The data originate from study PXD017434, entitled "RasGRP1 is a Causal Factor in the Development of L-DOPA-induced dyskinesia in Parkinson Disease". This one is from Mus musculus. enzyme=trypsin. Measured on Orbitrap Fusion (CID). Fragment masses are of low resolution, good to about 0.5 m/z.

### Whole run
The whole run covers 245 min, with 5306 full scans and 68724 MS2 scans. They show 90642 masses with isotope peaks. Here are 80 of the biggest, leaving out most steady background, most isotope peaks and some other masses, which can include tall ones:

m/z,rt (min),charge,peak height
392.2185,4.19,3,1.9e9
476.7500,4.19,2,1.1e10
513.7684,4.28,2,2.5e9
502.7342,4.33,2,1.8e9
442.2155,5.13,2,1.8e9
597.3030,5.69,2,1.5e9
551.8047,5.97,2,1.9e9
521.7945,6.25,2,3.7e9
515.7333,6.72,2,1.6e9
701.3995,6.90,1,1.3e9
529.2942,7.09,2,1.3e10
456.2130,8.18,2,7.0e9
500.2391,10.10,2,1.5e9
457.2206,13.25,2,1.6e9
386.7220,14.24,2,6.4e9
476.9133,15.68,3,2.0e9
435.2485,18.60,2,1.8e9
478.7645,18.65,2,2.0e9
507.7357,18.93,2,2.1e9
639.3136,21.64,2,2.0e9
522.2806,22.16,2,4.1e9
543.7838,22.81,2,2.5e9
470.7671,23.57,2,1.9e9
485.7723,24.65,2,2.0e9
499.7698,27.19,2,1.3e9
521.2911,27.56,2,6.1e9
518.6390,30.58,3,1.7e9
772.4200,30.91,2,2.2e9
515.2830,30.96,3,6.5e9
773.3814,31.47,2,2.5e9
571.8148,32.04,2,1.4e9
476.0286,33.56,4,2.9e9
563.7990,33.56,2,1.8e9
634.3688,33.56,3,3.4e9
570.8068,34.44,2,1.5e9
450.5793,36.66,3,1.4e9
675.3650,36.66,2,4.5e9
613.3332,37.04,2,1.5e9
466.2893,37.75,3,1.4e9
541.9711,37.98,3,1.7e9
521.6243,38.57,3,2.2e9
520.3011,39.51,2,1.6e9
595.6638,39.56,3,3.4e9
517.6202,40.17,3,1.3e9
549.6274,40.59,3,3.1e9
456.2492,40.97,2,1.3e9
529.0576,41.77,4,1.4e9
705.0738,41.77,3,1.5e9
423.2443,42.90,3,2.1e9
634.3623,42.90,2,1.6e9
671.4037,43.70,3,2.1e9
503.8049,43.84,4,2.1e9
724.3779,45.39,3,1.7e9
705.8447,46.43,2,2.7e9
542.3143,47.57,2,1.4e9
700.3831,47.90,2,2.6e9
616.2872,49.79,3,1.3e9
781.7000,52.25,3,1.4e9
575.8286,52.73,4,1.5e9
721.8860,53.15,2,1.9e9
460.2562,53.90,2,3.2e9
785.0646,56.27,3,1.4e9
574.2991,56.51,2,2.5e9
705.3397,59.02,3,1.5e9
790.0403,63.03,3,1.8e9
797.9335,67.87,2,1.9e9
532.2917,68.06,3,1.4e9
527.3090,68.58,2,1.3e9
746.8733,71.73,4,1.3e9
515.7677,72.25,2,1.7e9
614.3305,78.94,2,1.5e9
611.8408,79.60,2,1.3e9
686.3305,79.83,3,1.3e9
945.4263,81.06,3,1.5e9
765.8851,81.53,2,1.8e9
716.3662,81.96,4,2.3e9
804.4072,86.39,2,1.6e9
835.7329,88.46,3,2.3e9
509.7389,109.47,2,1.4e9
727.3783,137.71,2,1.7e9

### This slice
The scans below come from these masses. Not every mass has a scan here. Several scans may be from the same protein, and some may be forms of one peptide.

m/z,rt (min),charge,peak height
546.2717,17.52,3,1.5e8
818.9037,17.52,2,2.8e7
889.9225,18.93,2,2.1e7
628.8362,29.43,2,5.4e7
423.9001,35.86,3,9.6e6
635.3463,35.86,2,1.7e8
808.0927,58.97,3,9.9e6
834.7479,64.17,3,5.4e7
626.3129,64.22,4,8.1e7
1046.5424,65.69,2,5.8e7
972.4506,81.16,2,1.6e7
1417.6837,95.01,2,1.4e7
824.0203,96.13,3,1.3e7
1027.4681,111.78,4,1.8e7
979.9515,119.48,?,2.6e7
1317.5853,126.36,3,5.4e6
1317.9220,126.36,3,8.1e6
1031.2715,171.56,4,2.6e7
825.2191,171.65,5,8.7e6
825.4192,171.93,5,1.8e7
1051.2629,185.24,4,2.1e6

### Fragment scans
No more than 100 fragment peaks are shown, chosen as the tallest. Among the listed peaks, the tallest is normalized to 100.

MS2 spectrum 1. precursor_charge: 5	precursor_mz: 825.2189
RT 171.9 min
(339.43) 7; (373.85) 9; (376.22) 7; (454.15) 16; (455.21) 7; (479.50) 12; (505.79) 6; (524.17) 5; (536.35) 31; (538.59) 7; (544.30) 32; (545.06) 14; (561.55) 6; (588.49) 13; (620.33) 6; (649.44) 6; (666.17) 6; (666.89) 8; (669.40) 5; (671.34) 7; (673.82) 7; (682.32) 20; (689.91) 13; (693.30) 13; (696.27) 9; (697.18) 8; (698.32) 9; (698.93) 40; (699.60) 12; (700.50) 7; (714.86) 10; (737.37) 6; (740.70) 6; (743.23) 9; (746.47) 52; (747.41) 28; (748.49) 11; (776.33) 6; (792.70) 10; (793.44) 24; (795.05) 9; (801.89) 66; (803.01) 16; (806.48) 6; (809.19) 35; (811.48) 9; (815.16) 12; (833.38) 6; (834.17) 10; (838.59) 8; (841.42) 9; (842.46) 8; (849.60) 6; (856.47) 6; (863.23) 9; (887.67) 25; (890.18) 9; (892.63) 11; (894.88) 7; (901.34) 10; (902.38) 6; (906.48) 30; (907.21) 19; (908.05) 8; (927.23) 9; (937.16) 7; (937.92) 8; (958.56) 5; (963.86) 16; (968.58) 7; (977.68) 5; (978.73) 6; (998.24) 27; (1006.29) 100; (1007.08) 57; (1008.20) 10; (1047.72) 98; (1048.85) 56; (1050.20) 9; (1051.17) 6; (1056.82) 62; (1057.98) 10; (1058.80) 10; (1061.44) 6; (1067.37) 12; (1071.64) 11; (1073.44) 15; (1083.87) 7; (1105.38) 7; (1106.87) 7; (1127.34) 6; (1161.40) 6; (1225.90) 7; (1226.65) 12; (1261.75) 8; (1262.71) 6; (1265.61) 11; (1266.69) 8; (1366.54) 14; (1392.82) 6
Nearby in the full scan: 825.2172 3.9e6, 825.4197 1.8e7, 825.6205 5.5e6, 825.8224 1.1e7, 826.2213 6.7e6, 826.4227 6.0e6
Proposed peptide: (+229.16)-SPSVS(+79.97)PDRGSTPTSPYSVPQIAPLPSSTLC(+57.02)PIC(+57.02)K(+229.16)
Conf.: 25%
Runners-up: (+229.16)-SPSVSPDRGSTPTSPY(+79.97)SVPQIAPLPSSTLC(+57.02)PIC(+57.02)K(+229.16), probability 15%; (+229.16)-S(+79.97)PSVSPDRGSTPTSPYSVPQIAPLPSSTLC(+57.02)PIC(+57.02)K(+229.16), probability 15%; (+229.16)-SPSVSPDRGSTPTS(+79.97)PYSVPQIAPLPSSTLC(+57.02)PIC(+57.02)K(+229.16), probability 10%; another sequence or form, probability 35%
Fragment annotation (first sequence): 373.85 (y4(2+)); 376.22 (y1); 536.35 (y2); 649.44 (y3); 669.40 (b5-H3PO4); 746.47 (y4); 747.41 (y4 13C); 801.89 (y12(2+)); 906.48 (y5); 1006.29 (y16(2+)); 1047.72 (b18-H2O(2+)); 1056.82 (b18(2+)); 1225.90 (b21(2+)); 1366.54 (b24(2+))

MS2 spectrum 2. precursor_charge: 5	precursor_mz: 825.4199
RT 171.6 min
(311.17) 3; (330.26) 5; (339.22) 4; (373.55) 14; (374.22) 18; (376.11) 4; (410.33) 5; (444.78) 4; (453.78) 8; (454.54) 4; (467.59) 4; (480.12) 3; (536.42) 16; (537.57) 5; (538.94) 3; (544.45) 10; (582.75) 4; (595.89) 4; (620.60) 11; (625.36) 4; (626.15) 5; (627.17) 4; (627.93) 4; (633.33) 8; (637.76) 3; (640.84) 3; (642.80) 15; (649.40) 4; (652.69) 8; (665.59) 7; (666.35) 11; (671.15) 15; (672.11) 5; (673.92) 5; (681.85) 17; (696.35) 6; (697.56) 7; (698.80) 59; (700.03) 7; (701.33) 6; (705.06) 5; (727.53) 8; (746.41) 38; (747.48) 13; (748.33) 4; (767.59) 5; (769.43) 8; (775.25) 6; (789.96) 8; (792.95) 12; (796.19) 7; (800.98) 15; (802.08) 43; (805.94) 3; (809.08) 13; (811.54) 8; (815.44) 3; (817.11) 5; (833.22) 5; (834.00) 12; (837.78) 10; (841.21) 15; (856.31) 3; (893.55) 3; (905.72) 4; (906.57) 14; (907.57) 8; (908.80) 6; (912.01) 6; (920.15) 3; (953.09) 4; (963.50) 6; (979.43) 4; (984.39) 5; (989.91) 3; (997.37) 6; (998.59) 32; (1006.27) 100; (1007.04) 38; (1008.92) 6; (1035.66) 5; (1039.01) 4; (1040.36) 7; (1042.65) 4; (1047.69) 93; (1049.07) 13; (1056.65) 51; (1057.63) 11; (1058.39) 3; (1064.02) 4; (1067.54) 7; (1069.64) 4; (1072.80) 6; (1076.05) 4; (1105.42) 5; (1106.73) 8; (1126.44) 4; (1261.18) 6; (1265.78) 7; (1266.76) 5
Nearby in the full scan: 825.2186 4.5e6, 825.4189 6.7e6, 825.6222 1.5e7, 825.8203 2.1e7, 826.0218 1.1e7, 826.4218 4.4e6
Proposed peptide: (+229.16)-SPSVS(+79.97)PDRGSTPTSPYSVPQIAPLPSSTLC(+57.02)PIC(+57.02)K(+229.16) via the M+1 peak
Conf.: 35%
Runners-up: (+229.16)-S(+79.97)PSVSPDRGSTPTSPYSVPQIAPLPSSTLC(+57.02)PIC(+57.02)K(+229.16) via the M+1 peak, probability 25%; (+229.16)-SPS(+79.97)VSPDRGSTPTSPYSVPQIAPLPSSTLC(+57.02)PIC(+57.02)K(+229.16) via the M+1 peak, probability 10%; (+229.16)-SPSVSPDRGST(+79.97)PTSPYSVPQIAPLPSSTLC(+57.02)PIC(+57.02)K(+229.16) via the M+1 peak, probability 5%; another sequence or form, probability 25%
Fragment annotation (first sequence): 536.42 (y2); 537.57 (y2 13C); 649.40 (y3); 746.41 (y4); 747.48 (y4 13C); 789.96 (b13(2+)); 906.57 (y5); 907.57 (y5 13C); 979.43 (b7); 1006.27 (y16(2+)); 1047.69 (b18-H2O(2+)); 1056.65 (b18(2+))

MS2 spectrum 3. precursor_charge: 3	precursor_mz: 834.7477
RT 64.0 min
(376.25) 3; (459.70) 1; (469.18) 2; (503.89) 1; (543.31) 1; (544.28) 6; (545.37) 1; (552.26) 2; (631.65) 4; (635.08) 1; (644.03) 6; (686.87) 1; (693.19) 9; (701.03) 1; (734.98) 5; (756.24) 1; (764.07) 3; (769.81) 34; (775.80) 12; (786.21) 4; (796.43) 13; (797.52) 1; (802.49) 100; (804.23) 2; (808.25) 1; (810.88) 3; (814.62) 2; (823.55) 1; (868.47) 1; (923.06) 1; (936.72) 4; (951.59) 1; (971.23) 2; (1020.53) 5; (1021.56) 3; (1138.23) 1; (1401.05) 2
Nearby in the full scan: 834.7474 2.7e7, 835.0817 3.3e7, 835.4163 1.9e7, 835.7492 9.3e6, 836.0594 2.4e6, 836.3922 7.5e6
Proposed peptide: (+229.16)-SQQQLHS(+79.97)PALS(+79.97)PAHSPAK(+229.16)
Conf.: 85%
Runners-up: (+229.16)-SQQQLHS(+79.97)PALSPAHS(+79.97)PAK(+229.16), probability 5%
Fragment annotation (first sequence): 376.25 (y1); 544.28 (y3); 631.65 (y4); 693.19 (y11(2+)); 734.98 (b11-H3PO4(2+)); 802.49 (precursor-H3PO4(3+)); 971.23 (b15-H2O(2+))

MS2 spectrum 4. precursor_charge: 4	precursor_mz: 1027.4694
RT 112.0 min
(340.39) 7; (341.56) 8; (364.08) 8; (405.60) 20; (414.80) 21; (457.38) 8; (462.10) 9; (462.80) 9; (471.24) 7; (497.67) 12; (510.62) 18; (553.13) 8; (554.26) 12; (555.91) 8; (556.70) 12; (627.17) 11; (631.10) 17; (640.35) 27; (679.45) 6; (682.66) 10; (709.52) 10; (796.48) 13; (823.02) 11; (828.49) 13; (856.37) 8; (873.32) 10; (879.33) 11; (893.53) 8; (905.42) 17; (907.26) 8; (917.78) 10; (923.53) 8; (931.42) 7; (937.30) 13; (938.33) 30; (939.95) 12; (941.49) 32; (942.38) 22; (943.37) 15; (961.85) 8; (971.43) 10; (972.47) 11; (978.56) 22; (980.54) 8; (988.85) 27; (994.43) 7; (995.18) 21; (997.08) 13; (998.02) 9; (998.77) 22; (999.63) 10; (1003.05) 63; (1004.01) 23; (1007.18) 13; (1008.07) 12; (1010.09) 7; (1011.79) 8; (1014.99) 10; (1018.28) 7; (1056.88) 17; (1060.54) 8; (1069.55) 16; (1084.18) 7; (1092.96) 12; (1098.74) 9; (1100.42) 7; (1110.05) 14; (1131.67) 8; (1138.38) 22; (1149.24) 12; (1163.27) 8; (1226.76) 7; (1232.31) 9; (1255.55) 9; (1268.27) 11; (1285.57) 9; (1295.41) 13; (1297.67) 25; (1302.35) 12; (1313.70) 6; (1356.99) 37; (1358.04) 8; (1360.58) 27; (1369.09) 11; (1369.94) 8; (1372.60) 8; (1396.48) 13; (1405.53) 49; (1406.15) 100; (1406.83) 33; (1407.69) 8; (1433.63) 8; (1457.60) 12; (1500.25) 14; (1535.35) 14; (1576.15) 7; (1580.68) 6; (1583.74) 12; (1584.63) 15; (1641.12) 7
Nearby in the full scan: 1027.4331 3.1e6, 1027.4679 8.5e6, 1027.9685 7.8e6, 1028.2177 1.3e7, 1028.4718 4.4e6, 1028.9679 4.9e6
Proposed peptide: (+229.16)-GEHSSTLPASTPSYTSGTSPTSLSSLEEDSDSS(+79.97)PSRR
Conf.: 40%
Runners-up: (+229.16)-GEHSSTLPASTPSYTSGTSPTSLSSLEEDSDSSPS(+79.97)RR, probability 25%; (+229.16)-GEHSSTLPASTPSYTSGTSPTSLSSLEEDSDS(+79.97)SPSRR, probability 5%; (+229.16)-GEHSSTLPASTPSYTSGTSPTSLSSLEEDS(+79.97)DSSPSRR, probability 5%; another sequence or form, probability 25%
Fragment annotation (first sequence): 341.56 (y5(2+)); 364.08 (b5(2+)); 414.80 (b6(2+)); 471.24 (b7(2+)); 553.13 (b3); 640.35 (b4); 823.02 (b14(2+)); 828.49 (b6); 923.53 (b7-H2O); 941.49 (b7); 942.38 (b7 13C); 971.43 (y8); 1003.05 (precursor-H3PO4(4+)); 1010.09 (y19-H3PO4(2+)); 1060.54 (y20-H3PO4(2+)); 1100.42 (y20-H2O(2+)); 1138.38 (y21(2+) or b21(2+)); 1232.31 (y23(2+)); 1297.67 (b11); 1313.70 (y24(2+)); 1356.99 (y25(2+)); 1405.53 (y26(2+)); 1457.60 (y12); 1535.35 (y29(2+)); 1583.74 (y30(2+))

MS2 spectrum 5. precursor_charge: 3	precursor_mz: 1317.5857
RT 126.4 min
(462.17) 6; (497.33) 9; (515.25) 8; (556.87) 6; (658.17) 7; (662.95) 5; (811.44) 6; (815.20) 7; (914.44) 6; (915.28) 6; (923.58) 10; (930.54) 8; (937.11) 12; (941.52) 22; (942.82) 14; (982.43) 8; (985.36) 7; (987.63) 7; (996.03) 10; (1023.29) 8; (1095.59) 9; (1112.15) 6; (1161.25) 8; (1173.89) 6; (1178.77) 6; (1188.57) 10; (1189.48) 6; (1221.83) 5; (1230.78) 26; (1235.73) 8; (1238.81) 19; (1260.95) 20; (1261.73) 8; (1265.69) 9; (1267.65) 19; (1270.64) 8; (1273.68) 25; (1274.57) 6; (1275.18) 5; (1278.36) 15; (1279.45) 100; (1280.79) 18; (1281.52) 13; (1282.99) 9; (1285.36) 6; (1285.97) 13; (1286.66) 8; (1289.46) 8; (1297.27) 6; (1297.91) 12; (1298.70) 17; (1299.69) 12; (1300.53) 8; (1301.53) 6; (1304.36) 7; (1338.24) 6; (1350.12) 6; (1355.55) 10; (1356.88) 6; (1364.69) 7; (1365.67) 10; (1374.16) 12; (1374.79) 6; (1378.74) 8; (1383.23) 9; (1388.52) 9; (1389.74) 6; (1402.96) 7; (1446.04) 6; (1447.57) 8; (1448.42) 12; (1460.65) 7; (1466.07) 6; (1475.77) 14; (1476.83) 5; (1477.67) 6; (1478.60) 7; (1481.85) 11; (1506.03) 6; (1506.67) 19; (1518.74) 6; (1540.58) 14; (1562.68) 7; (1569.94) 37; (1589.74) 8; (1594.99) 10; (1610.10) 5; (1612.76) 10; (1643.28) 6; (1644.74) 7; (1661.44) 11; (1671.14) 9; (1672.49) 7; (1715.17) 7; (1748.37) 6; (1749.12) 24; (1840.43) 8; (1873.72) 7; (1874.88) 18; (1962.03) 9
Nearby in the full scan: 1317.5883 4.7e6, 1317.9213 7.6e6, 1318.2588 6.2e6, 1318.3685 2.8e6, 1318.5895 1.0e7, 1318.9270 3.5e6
Proposed peptide: (+229.16)-GEHSSTLPASTPSYTSGTSPTSLSSLEEDSDSS(+79.97)PSR
Conf.: 55%
Runners-up: (+229.16)-GEHSSTLPASTPSYTSGTSPTSLSSLEEDSDS(+79.97)SPSR, probability 15%; (+229.16)-GEHSSTLPASTPSYTSGTSPTSLSSLEEDSDSSPS(+79.97)R, probability 10%; (+229.16)-GEHSSTLPASTPSYTSGTSPTSLSSLEEDS(+79.97)DSSPSR, probability 5%
Fragment annotation (first sequence): 923.58 (b7-H2O); 930.54 (y8); 941.52 (b7); 996.03 (b18(2+)); 1178.77 (b10-H2O); 1188.57 (y10); 1189.48 (y10 13C); 1235.73 (y23(2+)); 1238.81 (b23(2+)); 1279.45 (y24(2+)); 1297.91 (b11); 1388.52 (y12); 1448.42 (y28-H2O(2+)); 1475.77 (y13); 1476.83 (y13 13C); 1481.85 (b13); 1506.03 (y29(2+))

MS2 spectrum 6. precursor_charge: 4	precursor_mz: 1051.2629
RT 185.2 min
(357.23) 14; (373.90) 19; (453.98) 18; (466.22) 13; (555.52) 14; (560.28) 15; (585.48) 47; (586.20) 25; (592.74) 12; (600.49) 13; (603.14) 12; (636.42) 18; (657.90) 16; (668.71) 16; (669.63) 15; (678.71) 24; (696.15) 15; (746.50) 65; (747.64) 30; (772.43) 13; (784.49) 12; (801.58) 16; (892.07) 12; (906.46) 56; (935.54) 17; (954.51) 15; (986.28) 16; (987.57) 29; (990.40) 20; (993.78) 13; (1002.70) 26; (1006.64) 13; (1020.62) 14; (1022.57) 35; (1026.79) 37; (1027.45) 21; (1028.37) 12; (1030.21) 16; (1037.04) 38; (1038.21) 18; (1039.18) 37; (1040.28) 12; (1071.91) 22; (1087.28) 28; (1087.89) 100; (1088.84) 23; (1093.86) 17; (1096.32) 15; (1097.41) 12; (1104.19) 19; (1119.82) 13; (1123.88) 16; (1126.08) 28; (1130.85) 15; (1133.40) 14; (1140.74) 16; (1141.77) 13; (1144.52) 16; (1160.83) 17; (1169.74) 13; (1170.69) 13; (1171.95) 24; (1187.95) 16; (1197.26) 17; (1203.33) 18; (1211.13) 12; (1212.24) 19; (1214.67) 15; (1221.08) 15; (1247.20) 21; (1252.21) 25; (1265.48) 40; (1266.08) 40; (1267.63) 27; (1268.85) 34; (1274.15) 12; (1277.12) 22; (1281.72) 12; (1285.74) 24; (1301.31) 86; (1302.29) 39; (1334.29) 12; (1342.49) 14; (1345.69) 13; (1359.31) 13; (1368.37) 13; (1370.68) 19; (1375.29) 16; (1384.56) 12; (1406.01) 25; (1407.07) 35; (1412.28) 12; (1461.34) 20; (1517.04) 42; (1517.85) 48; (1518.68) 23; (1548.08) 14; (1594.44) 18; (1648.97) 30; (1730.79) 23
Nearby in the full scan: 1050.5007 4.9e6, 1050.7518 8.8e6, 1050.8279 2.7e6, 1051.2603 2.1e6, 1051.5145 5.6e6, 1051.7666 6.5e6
Proposed peptide: (+229.16)-SPSVSPDRGST(+79.97)PTS(+79.97)PYSVPQIAPLPSSTLC(+57.02)PIC(+57.02)K(+229.16)
Conf.: 15%
Runners-up: (+229.16)-SPSVS(+79.97)PDRGSTPTSPYS(+79.97)VPQIAPLPSSTLC(+57.02)PIC(+57.02)K(+229.16), probability 15%; (+229.16)-SPSVS(+79.97)PDRGSTPTS(+79.97)PYSVPQIAPLPSSTLC(+57.02)PIC(+57.02)K(+229.16), probability 10%; (+229.16)-SPSVS(+79.97)PDRGSTPTSPY(+79.97)SVPQIAPLPSSTLC(+57.02)PIC(+57.02)K(+229.16), probability 5%; another sequence or form, probability 55%
Fragment annotation (first sequence): 373.90 (y4(2+)); 453.98 (y5(2+)); 600.49 (b4 or b10(2+)); 746.50 (y4); 747.64 (y4 13C); 784.49 (b6); 801.58 (y12(2+)); 906.46 (y5); 954.51 (b16-H3PO4(2+)); 1026.79 (precursor-H3PO4(4+)); 1252.21 (b22-H3PO4(2+)); 1265.48 (b21(2+)); 1301.31 (b22(2+)); 1406.01 (b25-H3PO4(2+) or b24(2+)); 1648.97 (b29(2+))

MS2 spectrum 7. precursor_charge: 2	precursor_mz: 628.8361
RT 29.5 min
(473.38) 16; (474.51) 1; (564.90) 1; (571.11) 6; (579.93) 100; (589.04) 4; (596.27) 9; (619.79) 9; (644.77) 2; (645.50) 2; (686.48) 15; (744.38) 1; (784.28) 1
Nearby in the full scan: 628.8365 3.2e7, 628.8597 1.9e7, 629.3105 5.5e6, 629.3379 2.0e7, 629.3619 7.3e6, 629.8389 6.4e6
Proposed peptide: unidentified

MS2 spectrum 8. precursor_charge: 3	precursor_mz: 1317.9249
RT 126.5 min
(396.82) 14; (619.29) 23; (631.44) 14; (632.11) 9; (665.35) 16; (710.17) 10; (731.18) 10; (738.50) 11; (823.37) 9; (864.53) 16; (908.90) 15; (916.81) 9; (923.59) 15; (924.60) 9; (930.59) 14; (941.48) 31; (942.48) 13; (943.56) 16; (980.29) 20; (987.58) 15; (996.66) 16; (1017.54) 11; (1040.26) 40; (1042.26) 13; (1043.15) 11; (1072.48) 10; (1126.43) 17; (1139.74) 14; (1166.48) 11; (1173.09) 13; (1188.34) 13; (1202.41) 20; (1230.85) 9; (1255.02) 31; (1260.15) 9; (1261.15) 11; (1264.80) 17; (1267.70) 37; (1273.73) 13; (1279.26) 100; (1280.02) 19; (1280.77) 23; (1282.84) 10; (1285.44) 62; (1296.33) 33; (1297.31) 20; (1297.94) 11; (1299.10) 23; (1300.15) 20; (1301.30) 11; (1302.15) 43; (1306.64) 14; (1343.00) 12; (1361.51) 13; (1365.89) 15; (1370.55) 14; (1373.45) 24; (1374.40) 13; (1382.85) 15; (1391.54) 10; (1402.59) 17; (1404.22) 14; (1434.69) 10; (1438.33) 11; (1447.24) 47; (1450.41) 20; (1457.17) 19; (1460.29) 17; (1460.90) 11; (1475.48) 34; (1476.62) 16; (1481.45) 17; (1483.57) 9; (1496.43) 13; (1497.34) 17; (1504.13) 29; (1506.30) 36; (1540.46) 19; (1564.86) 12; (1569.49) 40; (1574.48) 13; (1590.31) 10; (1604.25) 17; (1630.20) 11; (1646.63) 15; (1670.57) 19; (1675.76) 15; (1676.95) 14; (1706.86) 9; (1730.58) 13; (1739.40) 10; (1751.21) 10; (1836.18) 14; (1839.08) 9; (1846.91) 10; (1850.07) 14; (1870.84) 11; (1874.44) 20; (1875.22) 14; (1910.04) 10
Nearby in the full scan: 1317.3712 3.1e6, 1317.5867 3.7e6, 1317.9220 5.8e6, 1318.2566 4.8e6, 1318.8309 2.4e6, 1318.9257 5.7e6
Proposed peptide: (+229.16)-GEHSSTLPASTPSYTSGTSPTSLSSLEEDSDSS(+79.97)PSR via the M+1 peak
Conf.: 45%
Runners-up: (+229.16)-GEHSSTLPASTPSYTSGTSPTSLSSLEEDS(+79.97)DSSPSR via the M+1 peak, probability 15%; (+229.16)-GEHSSTLPASTPSYTSGTSPTSLSSLEEDSDS(+79.97)SPSR via the M+1 peak, probability 10%; (+229.16)-GEHSSTLPASTPSYTSGTSPTSLSSLEEDSDSSPS(+79.97)R via the M+1 peak, probability 5%; another sequence or form, probability 25%
Fragment annotation (first sequence): 710.17 (y6-H2O); 941.48 (b7); 942.48 (b7 13C); 1042.26 (y9-NH3); 1043.15 (y9-NH3 13C); 1188.34 (y10); 1279.26 (y24(2+)); 1457.17 (y28(2+)); 1475.48 (y13); 1476.62 (y13 13C); 1675.76 (y15); 1676.95 (y15 13C)

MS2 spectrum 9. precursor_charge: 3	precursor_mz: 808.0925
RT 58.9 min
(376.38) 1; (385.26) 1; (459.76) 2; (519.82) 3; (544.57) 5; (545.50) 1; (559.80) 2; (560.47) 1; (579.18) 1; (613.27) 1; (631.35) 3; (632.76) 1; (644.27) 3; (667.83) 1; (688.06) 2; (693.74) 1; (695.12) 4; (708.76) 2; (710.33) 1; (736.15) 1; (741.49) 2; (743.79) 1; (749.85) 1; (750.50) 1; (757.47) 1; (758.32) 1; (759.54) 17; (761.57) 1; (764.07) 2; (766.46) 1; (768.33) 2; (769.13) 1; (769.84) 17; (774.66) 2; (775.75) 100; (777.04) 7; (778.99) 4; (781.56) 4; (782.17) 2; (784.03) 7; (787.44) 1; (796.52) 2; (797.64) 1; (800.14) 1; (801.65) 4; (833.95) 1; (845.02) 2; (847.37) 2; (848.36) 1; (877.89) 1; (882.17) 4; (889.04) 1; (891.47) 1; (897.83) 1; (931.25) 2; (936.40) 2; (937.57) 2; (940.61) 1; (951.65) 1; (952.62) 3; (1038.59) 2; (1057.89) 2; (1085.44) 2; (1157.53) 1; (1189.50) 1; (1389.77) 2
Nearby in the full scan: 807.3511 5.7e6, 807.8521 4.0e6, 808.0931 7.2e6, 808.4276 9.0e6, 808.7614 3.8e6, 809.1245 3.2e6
Proposed peptide: (+229.16)-SQQQLHSPALS(+79.97)PAHSPAK(+229.16)
Conf.: 95%
Fragment annotation: 519.82 (b7(2+)); 544.57 (y3); 545.50 (y3 13C); 631.35 (y4); 695.12 (b11-H3PO4(2+)); 768.33 (y5); 775.75 (precursor-H3PO4(3+)); 778.99 (b13-H3PO4(2+)); 1038.59 (b7)

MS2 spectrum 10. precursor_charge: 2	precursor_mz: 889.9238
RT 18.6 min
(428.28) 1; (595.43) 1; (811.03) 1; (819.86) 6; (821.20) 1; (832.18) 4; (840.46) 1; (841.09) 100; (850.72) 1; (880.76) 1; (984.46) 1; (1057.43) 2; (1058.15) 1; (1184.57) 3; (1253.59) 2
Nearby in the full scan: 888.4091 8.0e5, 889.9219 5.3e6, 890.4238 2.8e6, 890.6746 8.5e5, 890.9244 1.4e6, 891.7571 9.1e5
Proposed peptide: (+229.16)-AQGPSGQEAES(+79.97)PRR
Conf.: 60%
Runners-up: another sequence or form, probability 40%
Fragment annotation: 428.28 (y3); 841.09 (precursor-H3PO4(2+)); 984.46 (b8); 1184.57 (b10); 1253.59 (b11-H3PO4)

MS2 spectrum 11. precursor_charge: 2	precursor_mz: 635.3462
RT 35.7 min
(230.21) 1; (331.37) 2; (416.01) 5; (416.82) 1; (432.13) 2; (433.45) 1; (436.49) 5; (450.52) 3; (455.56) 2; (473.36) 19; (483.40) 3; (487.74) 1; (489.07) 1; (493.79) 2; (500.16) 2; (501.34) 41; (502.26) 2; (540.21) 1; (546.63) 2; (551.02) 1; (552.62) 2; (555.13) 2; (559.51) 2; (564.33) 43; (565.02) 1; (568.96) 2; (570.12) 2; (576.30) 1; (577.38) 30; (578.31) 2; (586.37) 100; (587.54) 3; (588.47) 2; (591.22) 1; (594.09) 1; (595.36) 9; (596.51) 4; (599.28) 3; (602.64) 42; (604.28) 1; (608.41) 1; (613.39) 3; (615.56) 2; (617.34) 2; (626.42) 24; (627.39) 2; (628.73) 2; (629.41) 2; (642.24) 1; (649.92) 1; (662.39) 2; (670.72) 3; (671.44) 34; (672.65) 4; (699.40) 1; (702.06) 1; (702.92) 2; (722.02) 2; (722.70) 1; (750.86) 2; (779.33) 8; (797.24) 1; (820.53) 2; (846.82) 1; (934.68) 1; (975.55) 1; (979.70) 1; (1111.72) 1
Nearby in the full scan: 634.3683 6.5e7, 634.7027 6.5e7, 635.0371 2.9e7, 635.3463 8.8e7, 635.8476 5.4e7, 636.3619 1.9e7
Proposed peptide: (+229.16)-TTS(+79.97)PTPK(+229.16)
Conf.: 90%
Fragment annotation: 473.36 (y2); 501.34 (b3-H3PO4); 502.26 (b3-H3PO4 13C); 586.37 (precursor-H3PO4(2+)); 599.28 (b3); 626.42 (precursor-H2O(2+)); 671.44 (y4); 699.40 (b5-H3PO4); 779.33 (b5-H2O)

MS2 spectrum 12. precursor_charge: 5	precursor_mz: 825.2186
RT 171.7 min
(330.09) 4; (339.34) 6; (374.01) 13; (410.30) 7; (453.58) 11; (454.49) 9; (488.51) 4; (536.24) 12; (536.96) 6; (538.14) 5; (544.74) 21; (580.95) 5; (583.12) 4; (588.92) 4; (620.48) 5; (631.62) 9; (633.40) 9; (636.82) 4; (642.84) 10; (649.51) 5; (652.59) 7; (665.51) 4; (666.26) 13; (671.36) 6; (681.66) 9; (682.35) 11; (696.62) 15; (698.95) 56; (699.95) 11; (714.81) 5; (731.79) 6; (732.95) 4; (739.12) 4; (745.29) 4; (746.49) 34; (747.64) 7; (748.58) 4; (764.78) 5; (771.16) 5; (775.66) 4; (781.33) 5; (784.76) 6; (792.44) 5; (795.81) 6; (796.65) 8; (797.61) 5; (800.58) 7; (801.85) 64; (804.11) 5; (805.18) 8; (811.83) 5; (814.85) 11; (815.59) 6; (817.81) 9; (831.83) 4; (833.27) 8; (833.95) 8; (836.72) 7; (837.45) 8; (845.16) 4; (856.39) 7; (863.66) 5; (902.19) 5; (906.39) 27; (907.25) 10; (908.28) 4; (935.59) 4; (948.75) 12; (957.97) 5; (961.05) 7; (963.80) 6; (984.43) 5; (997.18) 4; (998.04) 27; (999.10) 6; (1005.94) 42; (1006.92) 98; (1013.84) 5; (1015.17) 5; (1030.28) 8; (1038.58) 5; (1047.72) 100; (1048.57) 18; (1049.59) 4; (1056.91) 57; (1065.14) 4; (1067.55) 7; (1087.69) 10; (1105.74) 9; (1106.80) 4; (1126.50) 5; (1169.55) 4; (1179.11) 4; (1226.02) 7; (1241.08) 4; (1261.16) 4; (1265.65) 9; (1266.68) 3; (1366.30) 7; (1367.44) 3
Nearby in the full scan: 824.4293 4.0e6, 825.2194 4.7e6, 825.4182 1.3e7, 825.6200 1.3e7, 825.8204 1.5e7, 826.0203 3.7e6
Proposed peptide: (+229.16)-SPSVS(+79.97)PDRGSTPTSPYSVPQIAPLPSSTLC(+57.02)PIC(+57.02)K(+229.16)
Conf.: 25%
Runners-up: (+229.16)-SPSVSPDRGSTPTS(+79.97)PYSVPQIAPLPSSTLC(+57.02)PIC(+57.02)K(+229.16), probability 20%; (+229.16)-S(+79.97)PSVSPDRGSTPTSPYSVPQIAPLPSSTLC(+57.02)PIC(+57.02)K(+229.16), probability 15%; (+229.16)-SPSVSPDRGST(+79.97)PTSPYSVPQIAPLPSSTLC(+57.02)PIC(+57.02)K(+229.16), probability 10%; another sequence or form, probability 30%
Fragment annotation (first sequence): 374.01 (y4(2+)); 536.24 (y2); 696.62 (y10(2+)); 746.49 (y4); 747.64 (y4 13C); 801.85 (y12(2+)); 906.39 (y5); 907.25 (y5 13C); 998.04 (b17-H2O(2+)); 1005.94 (y16(2+)); 1006.92 (b17(2+)); 1047.72 (b18-H2O(2+)); 1056.91 (b18(2+))

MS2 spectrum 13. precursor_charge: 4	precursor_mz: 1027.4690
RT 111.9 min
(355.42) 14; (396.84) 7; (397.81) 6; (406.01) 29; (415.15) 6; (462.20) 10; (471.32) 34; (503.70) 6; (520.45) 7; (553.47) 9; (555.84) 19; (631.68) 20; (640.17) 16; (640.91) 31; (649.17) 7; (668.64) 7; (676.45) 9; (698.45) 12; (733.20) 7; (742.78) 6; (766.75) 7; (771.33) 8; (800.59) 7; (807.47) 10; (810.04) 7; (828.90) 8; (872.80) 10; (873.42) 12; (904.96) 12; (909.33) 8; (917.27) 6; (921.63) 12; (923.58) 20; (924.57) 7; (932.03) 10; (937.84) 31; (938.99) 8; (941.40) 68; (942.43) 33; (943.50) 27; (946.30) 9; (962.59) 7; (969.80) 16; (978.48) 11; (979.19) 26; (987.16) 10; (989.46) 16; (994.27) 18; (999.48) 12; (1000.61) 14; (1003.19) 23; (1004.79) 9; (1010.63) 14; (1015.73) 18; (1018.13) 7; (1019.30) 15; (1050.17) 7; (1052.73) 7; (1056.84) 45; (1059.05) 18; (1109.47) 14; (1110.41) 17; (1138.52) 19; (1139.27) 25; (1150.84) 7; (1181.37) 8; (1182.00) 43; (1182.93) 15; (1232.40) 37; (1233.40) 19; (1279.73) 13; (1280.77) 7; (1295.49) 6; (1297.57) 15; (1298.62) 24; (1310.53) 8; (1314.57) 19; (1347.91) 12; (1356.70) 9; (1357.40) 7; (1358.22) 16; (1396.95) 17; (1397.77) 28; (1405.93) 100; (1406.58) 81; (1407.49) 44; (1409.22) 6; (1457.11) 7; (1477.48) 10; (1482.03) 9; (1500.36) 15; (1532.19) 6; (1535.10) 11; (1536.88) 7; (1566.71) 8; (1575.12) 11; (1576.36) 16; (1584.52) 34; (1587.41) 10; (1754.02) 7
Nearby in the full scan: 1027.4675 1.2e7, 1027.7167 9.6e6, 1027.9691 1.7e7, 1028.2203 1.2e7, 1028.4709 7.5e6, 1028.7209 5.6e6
Proposed peptide: (+229.16)-GEHSSTLPASTPSYTSGTSPTSLS(+79.97)SLEEDSDSSPSRR
Conf.: 40%
Runners-up: (+229.16)-GEHSSTLPASTPSYTSGTSPTSLSS(+79.97)LEEDSDSSPSRR, probability 25%; (+229.16)-GEHSSTLPASTPSYTSGTSPTSLSSLEEDSDSS(+79.97)PSRR, probability 10%; (+229.16)-GEHSSTLPASTPSYTSGTSPTS(+79.97)LSSLEEDSDSSPSRR, probability 5%; another sequence or form, probability 20%
Fragment annotation (first sequence): 471.32 (b7(2+)); 503.70 (y9(2+)); 553.47 (b3); 640.17 (b4); 937.84 (y26(3+)); 941.40 (b7); 942.43 (b7 13C); 987.16 (b18-H2O(2+)); 989.46 (y9-NH3); 1003.19 (precursor-H3PO4(4+)); 1015.73 (y18(2+)); 1059.05 (y19(2+)); 1109.47 (y20(2+) or b9); 1181.37 (y22(2+)); 1232.40 (y23(2+)); 1279.73 (b11-H2O); 1280.77 (b11-H2O 13C); 1297.57 (b11); 1356.70 (y26-H3PO4(2+) or b25-H2O(2+)); 1405.93 (y26(2+)); 1535.10 (y29(2+) or y30-H3PO4(2+))

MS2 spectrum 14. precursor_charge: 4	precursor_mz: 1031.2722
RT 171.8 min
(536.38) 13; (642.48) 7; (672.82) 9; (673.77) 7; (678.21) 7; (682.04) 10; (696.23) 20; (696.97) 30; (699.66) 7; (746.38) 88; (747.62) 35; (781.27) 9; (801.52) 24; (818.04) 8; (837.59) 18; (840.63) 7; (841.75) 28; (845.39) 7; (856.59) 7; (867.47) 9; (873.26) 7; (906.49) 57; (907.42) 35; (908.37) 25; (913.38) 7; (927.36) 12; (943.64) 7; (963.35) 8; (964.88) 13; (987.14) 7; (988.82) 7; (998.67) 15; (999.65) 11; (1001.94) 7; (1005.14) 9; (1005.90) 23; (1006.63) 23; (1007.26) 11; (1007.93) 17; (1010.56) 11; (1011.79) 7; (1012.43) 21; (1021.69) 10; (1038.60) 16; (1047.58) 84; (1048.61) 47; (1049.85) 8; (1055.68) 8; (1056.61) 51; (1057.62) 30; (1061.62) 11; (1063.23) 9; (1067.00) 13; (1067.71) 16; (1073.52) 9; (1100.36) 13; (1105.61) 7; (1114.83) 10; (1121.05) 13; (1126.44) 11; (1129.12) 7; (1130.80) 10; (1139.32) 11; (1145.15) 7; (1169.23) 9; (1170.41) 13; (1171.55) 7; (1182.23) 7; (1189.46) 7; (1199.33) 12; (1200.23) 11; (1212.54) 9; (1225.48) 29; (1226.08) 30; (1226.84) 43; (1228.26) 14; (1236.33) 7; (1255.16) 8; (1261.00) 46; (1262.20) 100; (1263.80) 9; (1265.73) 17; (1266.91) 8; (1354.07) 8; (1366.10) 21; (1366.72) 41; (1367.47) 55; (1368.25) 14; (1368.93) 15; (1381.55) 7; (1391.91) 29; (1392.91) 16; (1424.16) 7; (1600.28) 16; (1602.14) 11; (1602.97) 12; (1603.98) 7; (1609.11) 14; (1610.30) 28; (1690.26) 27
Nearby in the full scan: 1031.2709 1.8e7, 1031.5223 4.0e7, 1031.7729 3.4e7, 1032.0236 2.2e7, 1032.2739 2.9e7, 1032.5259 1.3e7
Proposed peptide: (+229.16)-SPSVSPDRGSTPTSPY(+79.97)SVPQIAPLPSSTLC(+57.02)PIC(+57.02)K(+229.16)
Conf.: 40%
Runners-up: (+229.16)-SPSVSPDRGSTPTS(+79.97)PYSVPQIAPLPSSTLC(+57.02)PIC(+57.02)K(+229.16), probability 20%; (+229.16)-SPSVS(+79.97)PDRGSTPTSPYSVPQIAPLPSSTLC(+57.02)PIC(+57.02)K(+229.16), probability 10%; (+229.16)-SPSVSPDRGSTPTSPYS(+79.97)VPQIAPLPSSTLC(+57.02)PIC(+57.02)K(+229.16), probability 5%; another sequence or form, probability 25%
Fragment annotation (first sequence): 536.38 (y2); 699.66 (b12(2+)); 746.38 (y4); 801.52 (y12(2+)); 906.49 (y5); 907.42 (y5 13C); 1007.26 (b17(2+)); 1038.60 (b8-NH3); 1047.58 (b18-H2O(2+)); 1056.61 (b18(2+)); 1169.23 (b20(2+)); 1226.08 (b21(2+)); 1261.00 (b22(2+)); 1366.10 (b24(2+)); 1391.91 (y10); 1392.91 (y10 13C); 1609.11 (b29(2+))

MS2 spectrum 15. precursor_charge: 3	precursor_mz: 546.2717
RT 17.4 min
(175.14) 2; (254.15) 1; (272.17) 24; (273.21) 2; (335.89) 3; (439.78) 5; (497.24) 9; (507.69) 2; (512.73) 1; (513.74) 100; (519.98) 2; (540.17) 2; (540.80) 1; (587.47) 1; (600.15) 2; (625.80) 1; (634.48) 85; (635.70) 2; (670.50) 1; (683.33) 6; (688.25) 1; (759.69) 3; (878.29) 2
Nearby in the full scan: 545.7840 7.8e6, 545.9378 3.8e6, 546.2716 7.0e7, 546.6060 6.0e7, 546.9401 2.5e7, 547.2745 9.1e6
Proposed peptide: (+229.16)-QASATAPGRES(+79.97)PR
Conf.: 99%
Fragment annotation: 272.17 (y2); 439.78 (y7(2+)); 513.74 (precursor-H3PO4(3+)); 634.48 (b11-H3PO4(2+)); 878.29 (y7)

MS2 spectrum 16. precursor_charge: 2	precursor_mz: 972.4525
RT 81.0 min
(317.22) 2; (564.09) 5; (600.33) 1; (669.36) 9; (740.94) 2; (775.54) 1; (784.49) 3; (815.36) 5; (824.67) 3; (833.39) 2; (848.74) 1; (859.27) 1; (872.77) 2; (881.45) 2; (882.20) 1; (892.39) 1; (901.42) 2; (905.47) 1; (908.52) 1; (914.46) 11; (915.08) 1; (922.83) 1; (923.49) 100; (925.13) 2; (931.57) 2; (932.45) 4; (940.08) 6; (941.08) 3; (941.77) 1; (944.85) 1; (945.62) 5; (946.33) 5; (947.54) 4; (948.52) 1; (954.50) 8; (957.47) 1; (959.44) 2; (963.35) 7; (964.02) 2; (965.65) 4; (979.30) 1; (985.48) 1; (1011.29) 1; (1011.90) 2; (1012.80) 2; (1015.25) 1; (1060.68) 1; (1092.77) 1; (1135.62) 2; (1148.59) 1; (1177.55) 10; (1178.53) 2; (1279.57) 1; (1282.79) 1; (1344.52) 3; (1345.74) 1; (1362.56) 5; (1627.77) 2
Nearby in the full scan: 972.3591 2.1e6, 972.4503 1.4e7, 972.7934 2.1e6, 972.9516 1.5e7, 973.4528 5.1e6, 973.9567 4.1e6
Proposed peptide: (+229.16)-SPSVS(+79.97)PDRGSTPTSPY
Conf.: 99%
Fragment annotation: 564.09 (y5); 669.36 (b5-H3PO4); 784.49 (b14-H3PO4(2+)); 881.45 (b7-H3PO4); 923.49 (precursor-H3PO4(2+)); 963.35 (precursor-H2O(2+)); 965.65 (y9); 1177.55 (y11); 1178.53 (y11 13C); 1282.79 (b11-H3PO4); 1344.52 (y12); 1362.56 (b11-H2O)

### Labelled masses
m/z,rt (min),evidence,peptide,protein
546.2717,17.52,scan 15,(+229.16)-QASATAPGRES(+79.97)PR,Bsn
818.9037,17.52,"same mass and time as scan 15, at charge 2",(+229.16)-QASATAPGRES(+79.97)PR,Bsn
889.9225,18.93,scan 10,(+229.16)-AQGPSGQEAES(+79.97)PRR (uncertain),"Bsn, if the peptide is right"
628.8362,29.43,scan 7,unknown,-
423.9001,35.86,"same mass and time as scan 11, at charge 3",(+229.16)-TTS(+79.97)PTPK(+229.16),Bsn
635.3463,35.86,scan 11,(+229.16)-TTS(+79.97)PTPK(+229.16),Bsn
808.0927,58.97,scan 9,(+229.16)-SQQQLHSPALS(+79.97)PAHSPAK(+229.16),Bsn
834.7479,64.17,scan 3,(+229.16)-SQQQLHS(+79.97)PALS(+79.97)PAHSPAK(+229.16) (site uncertain),Bsn
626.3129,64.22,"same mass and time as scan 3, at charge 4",(+229.16)-SQQQLHS(+79.97)PALS(+79.97)PAHSPAK(+229.16) (site uncertain),Bsn
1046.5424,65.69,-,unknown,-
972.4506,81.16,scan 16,(+229.16)-SPSVS(+79.97)PDRGSTPTSPY,Bsn
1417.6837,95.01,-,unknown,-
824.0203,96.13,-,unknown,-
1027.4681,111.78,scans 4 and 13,(+229.16)-GEHSSTLPASTPSYTSGTSPTSLSSLEEDSDSS(+79.97)PSRR (only a guess),"Bsn, if the peptide is right"
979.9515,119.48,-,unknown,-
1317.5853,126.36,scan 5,(+229.16)-GEHSSTLPASTPSYTSGTSPTSLSSLEEDSDSS(+79.97)PSR (site uncertain),Bsn
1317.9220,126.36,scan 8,(+229.16)-GEHSSTLPASTPSYTSGTSPTSLSSLEEDSDSS(+79.97)PSR via the M+1 peak (only a guess),"Bsn, if the peptide is right"
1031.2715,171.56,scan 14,(+229.16)-SPSVSPDRGSTPTSPY(+79.97)SVPQIAPLPSSTLC(+57.02)PIC(+57.02)K(+229.16) (only a guess),"Bsn, if the peptide is right"
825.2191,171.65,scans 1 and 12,(+229.16)-SPSVS(+79.97)PDRGSTPTSPYSVPQIAPLPSSTLC(+57.02)PIC(+57.02)K(+229.16) (only a guess),"Bsn, if the peptide is right"
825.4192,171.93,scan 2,(+229.16)-SPSVS(+79.97)PDRGSTPTSPYSVPQIAPLPSSTLC(+57.02)PIC(+57.02)K(+229.16) via the M+1 peak (only a guess),"Bsn, if the peptide is right"
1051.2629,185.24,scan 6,(+229.16)-SPSVSPDRGST(+79.97)PTS(+79.97)PYSVPQIAPLPSSTLC(+57.02)PIC(+57.02)K(+229.16) (only a guess),"Bsn, if the peptide is right"

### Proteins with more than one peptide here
- Scans 3, 5, 9, 11, 15 and 16: 5 peptides of Protein bassoon (Bsn, O88737). These scans cover residues 88-107, 138-153, 235-252 and 987-1022 of its 3942 residues. Scans 1, 2, 4, 6, 8, 10, 12, 13 and 14 may belong here too.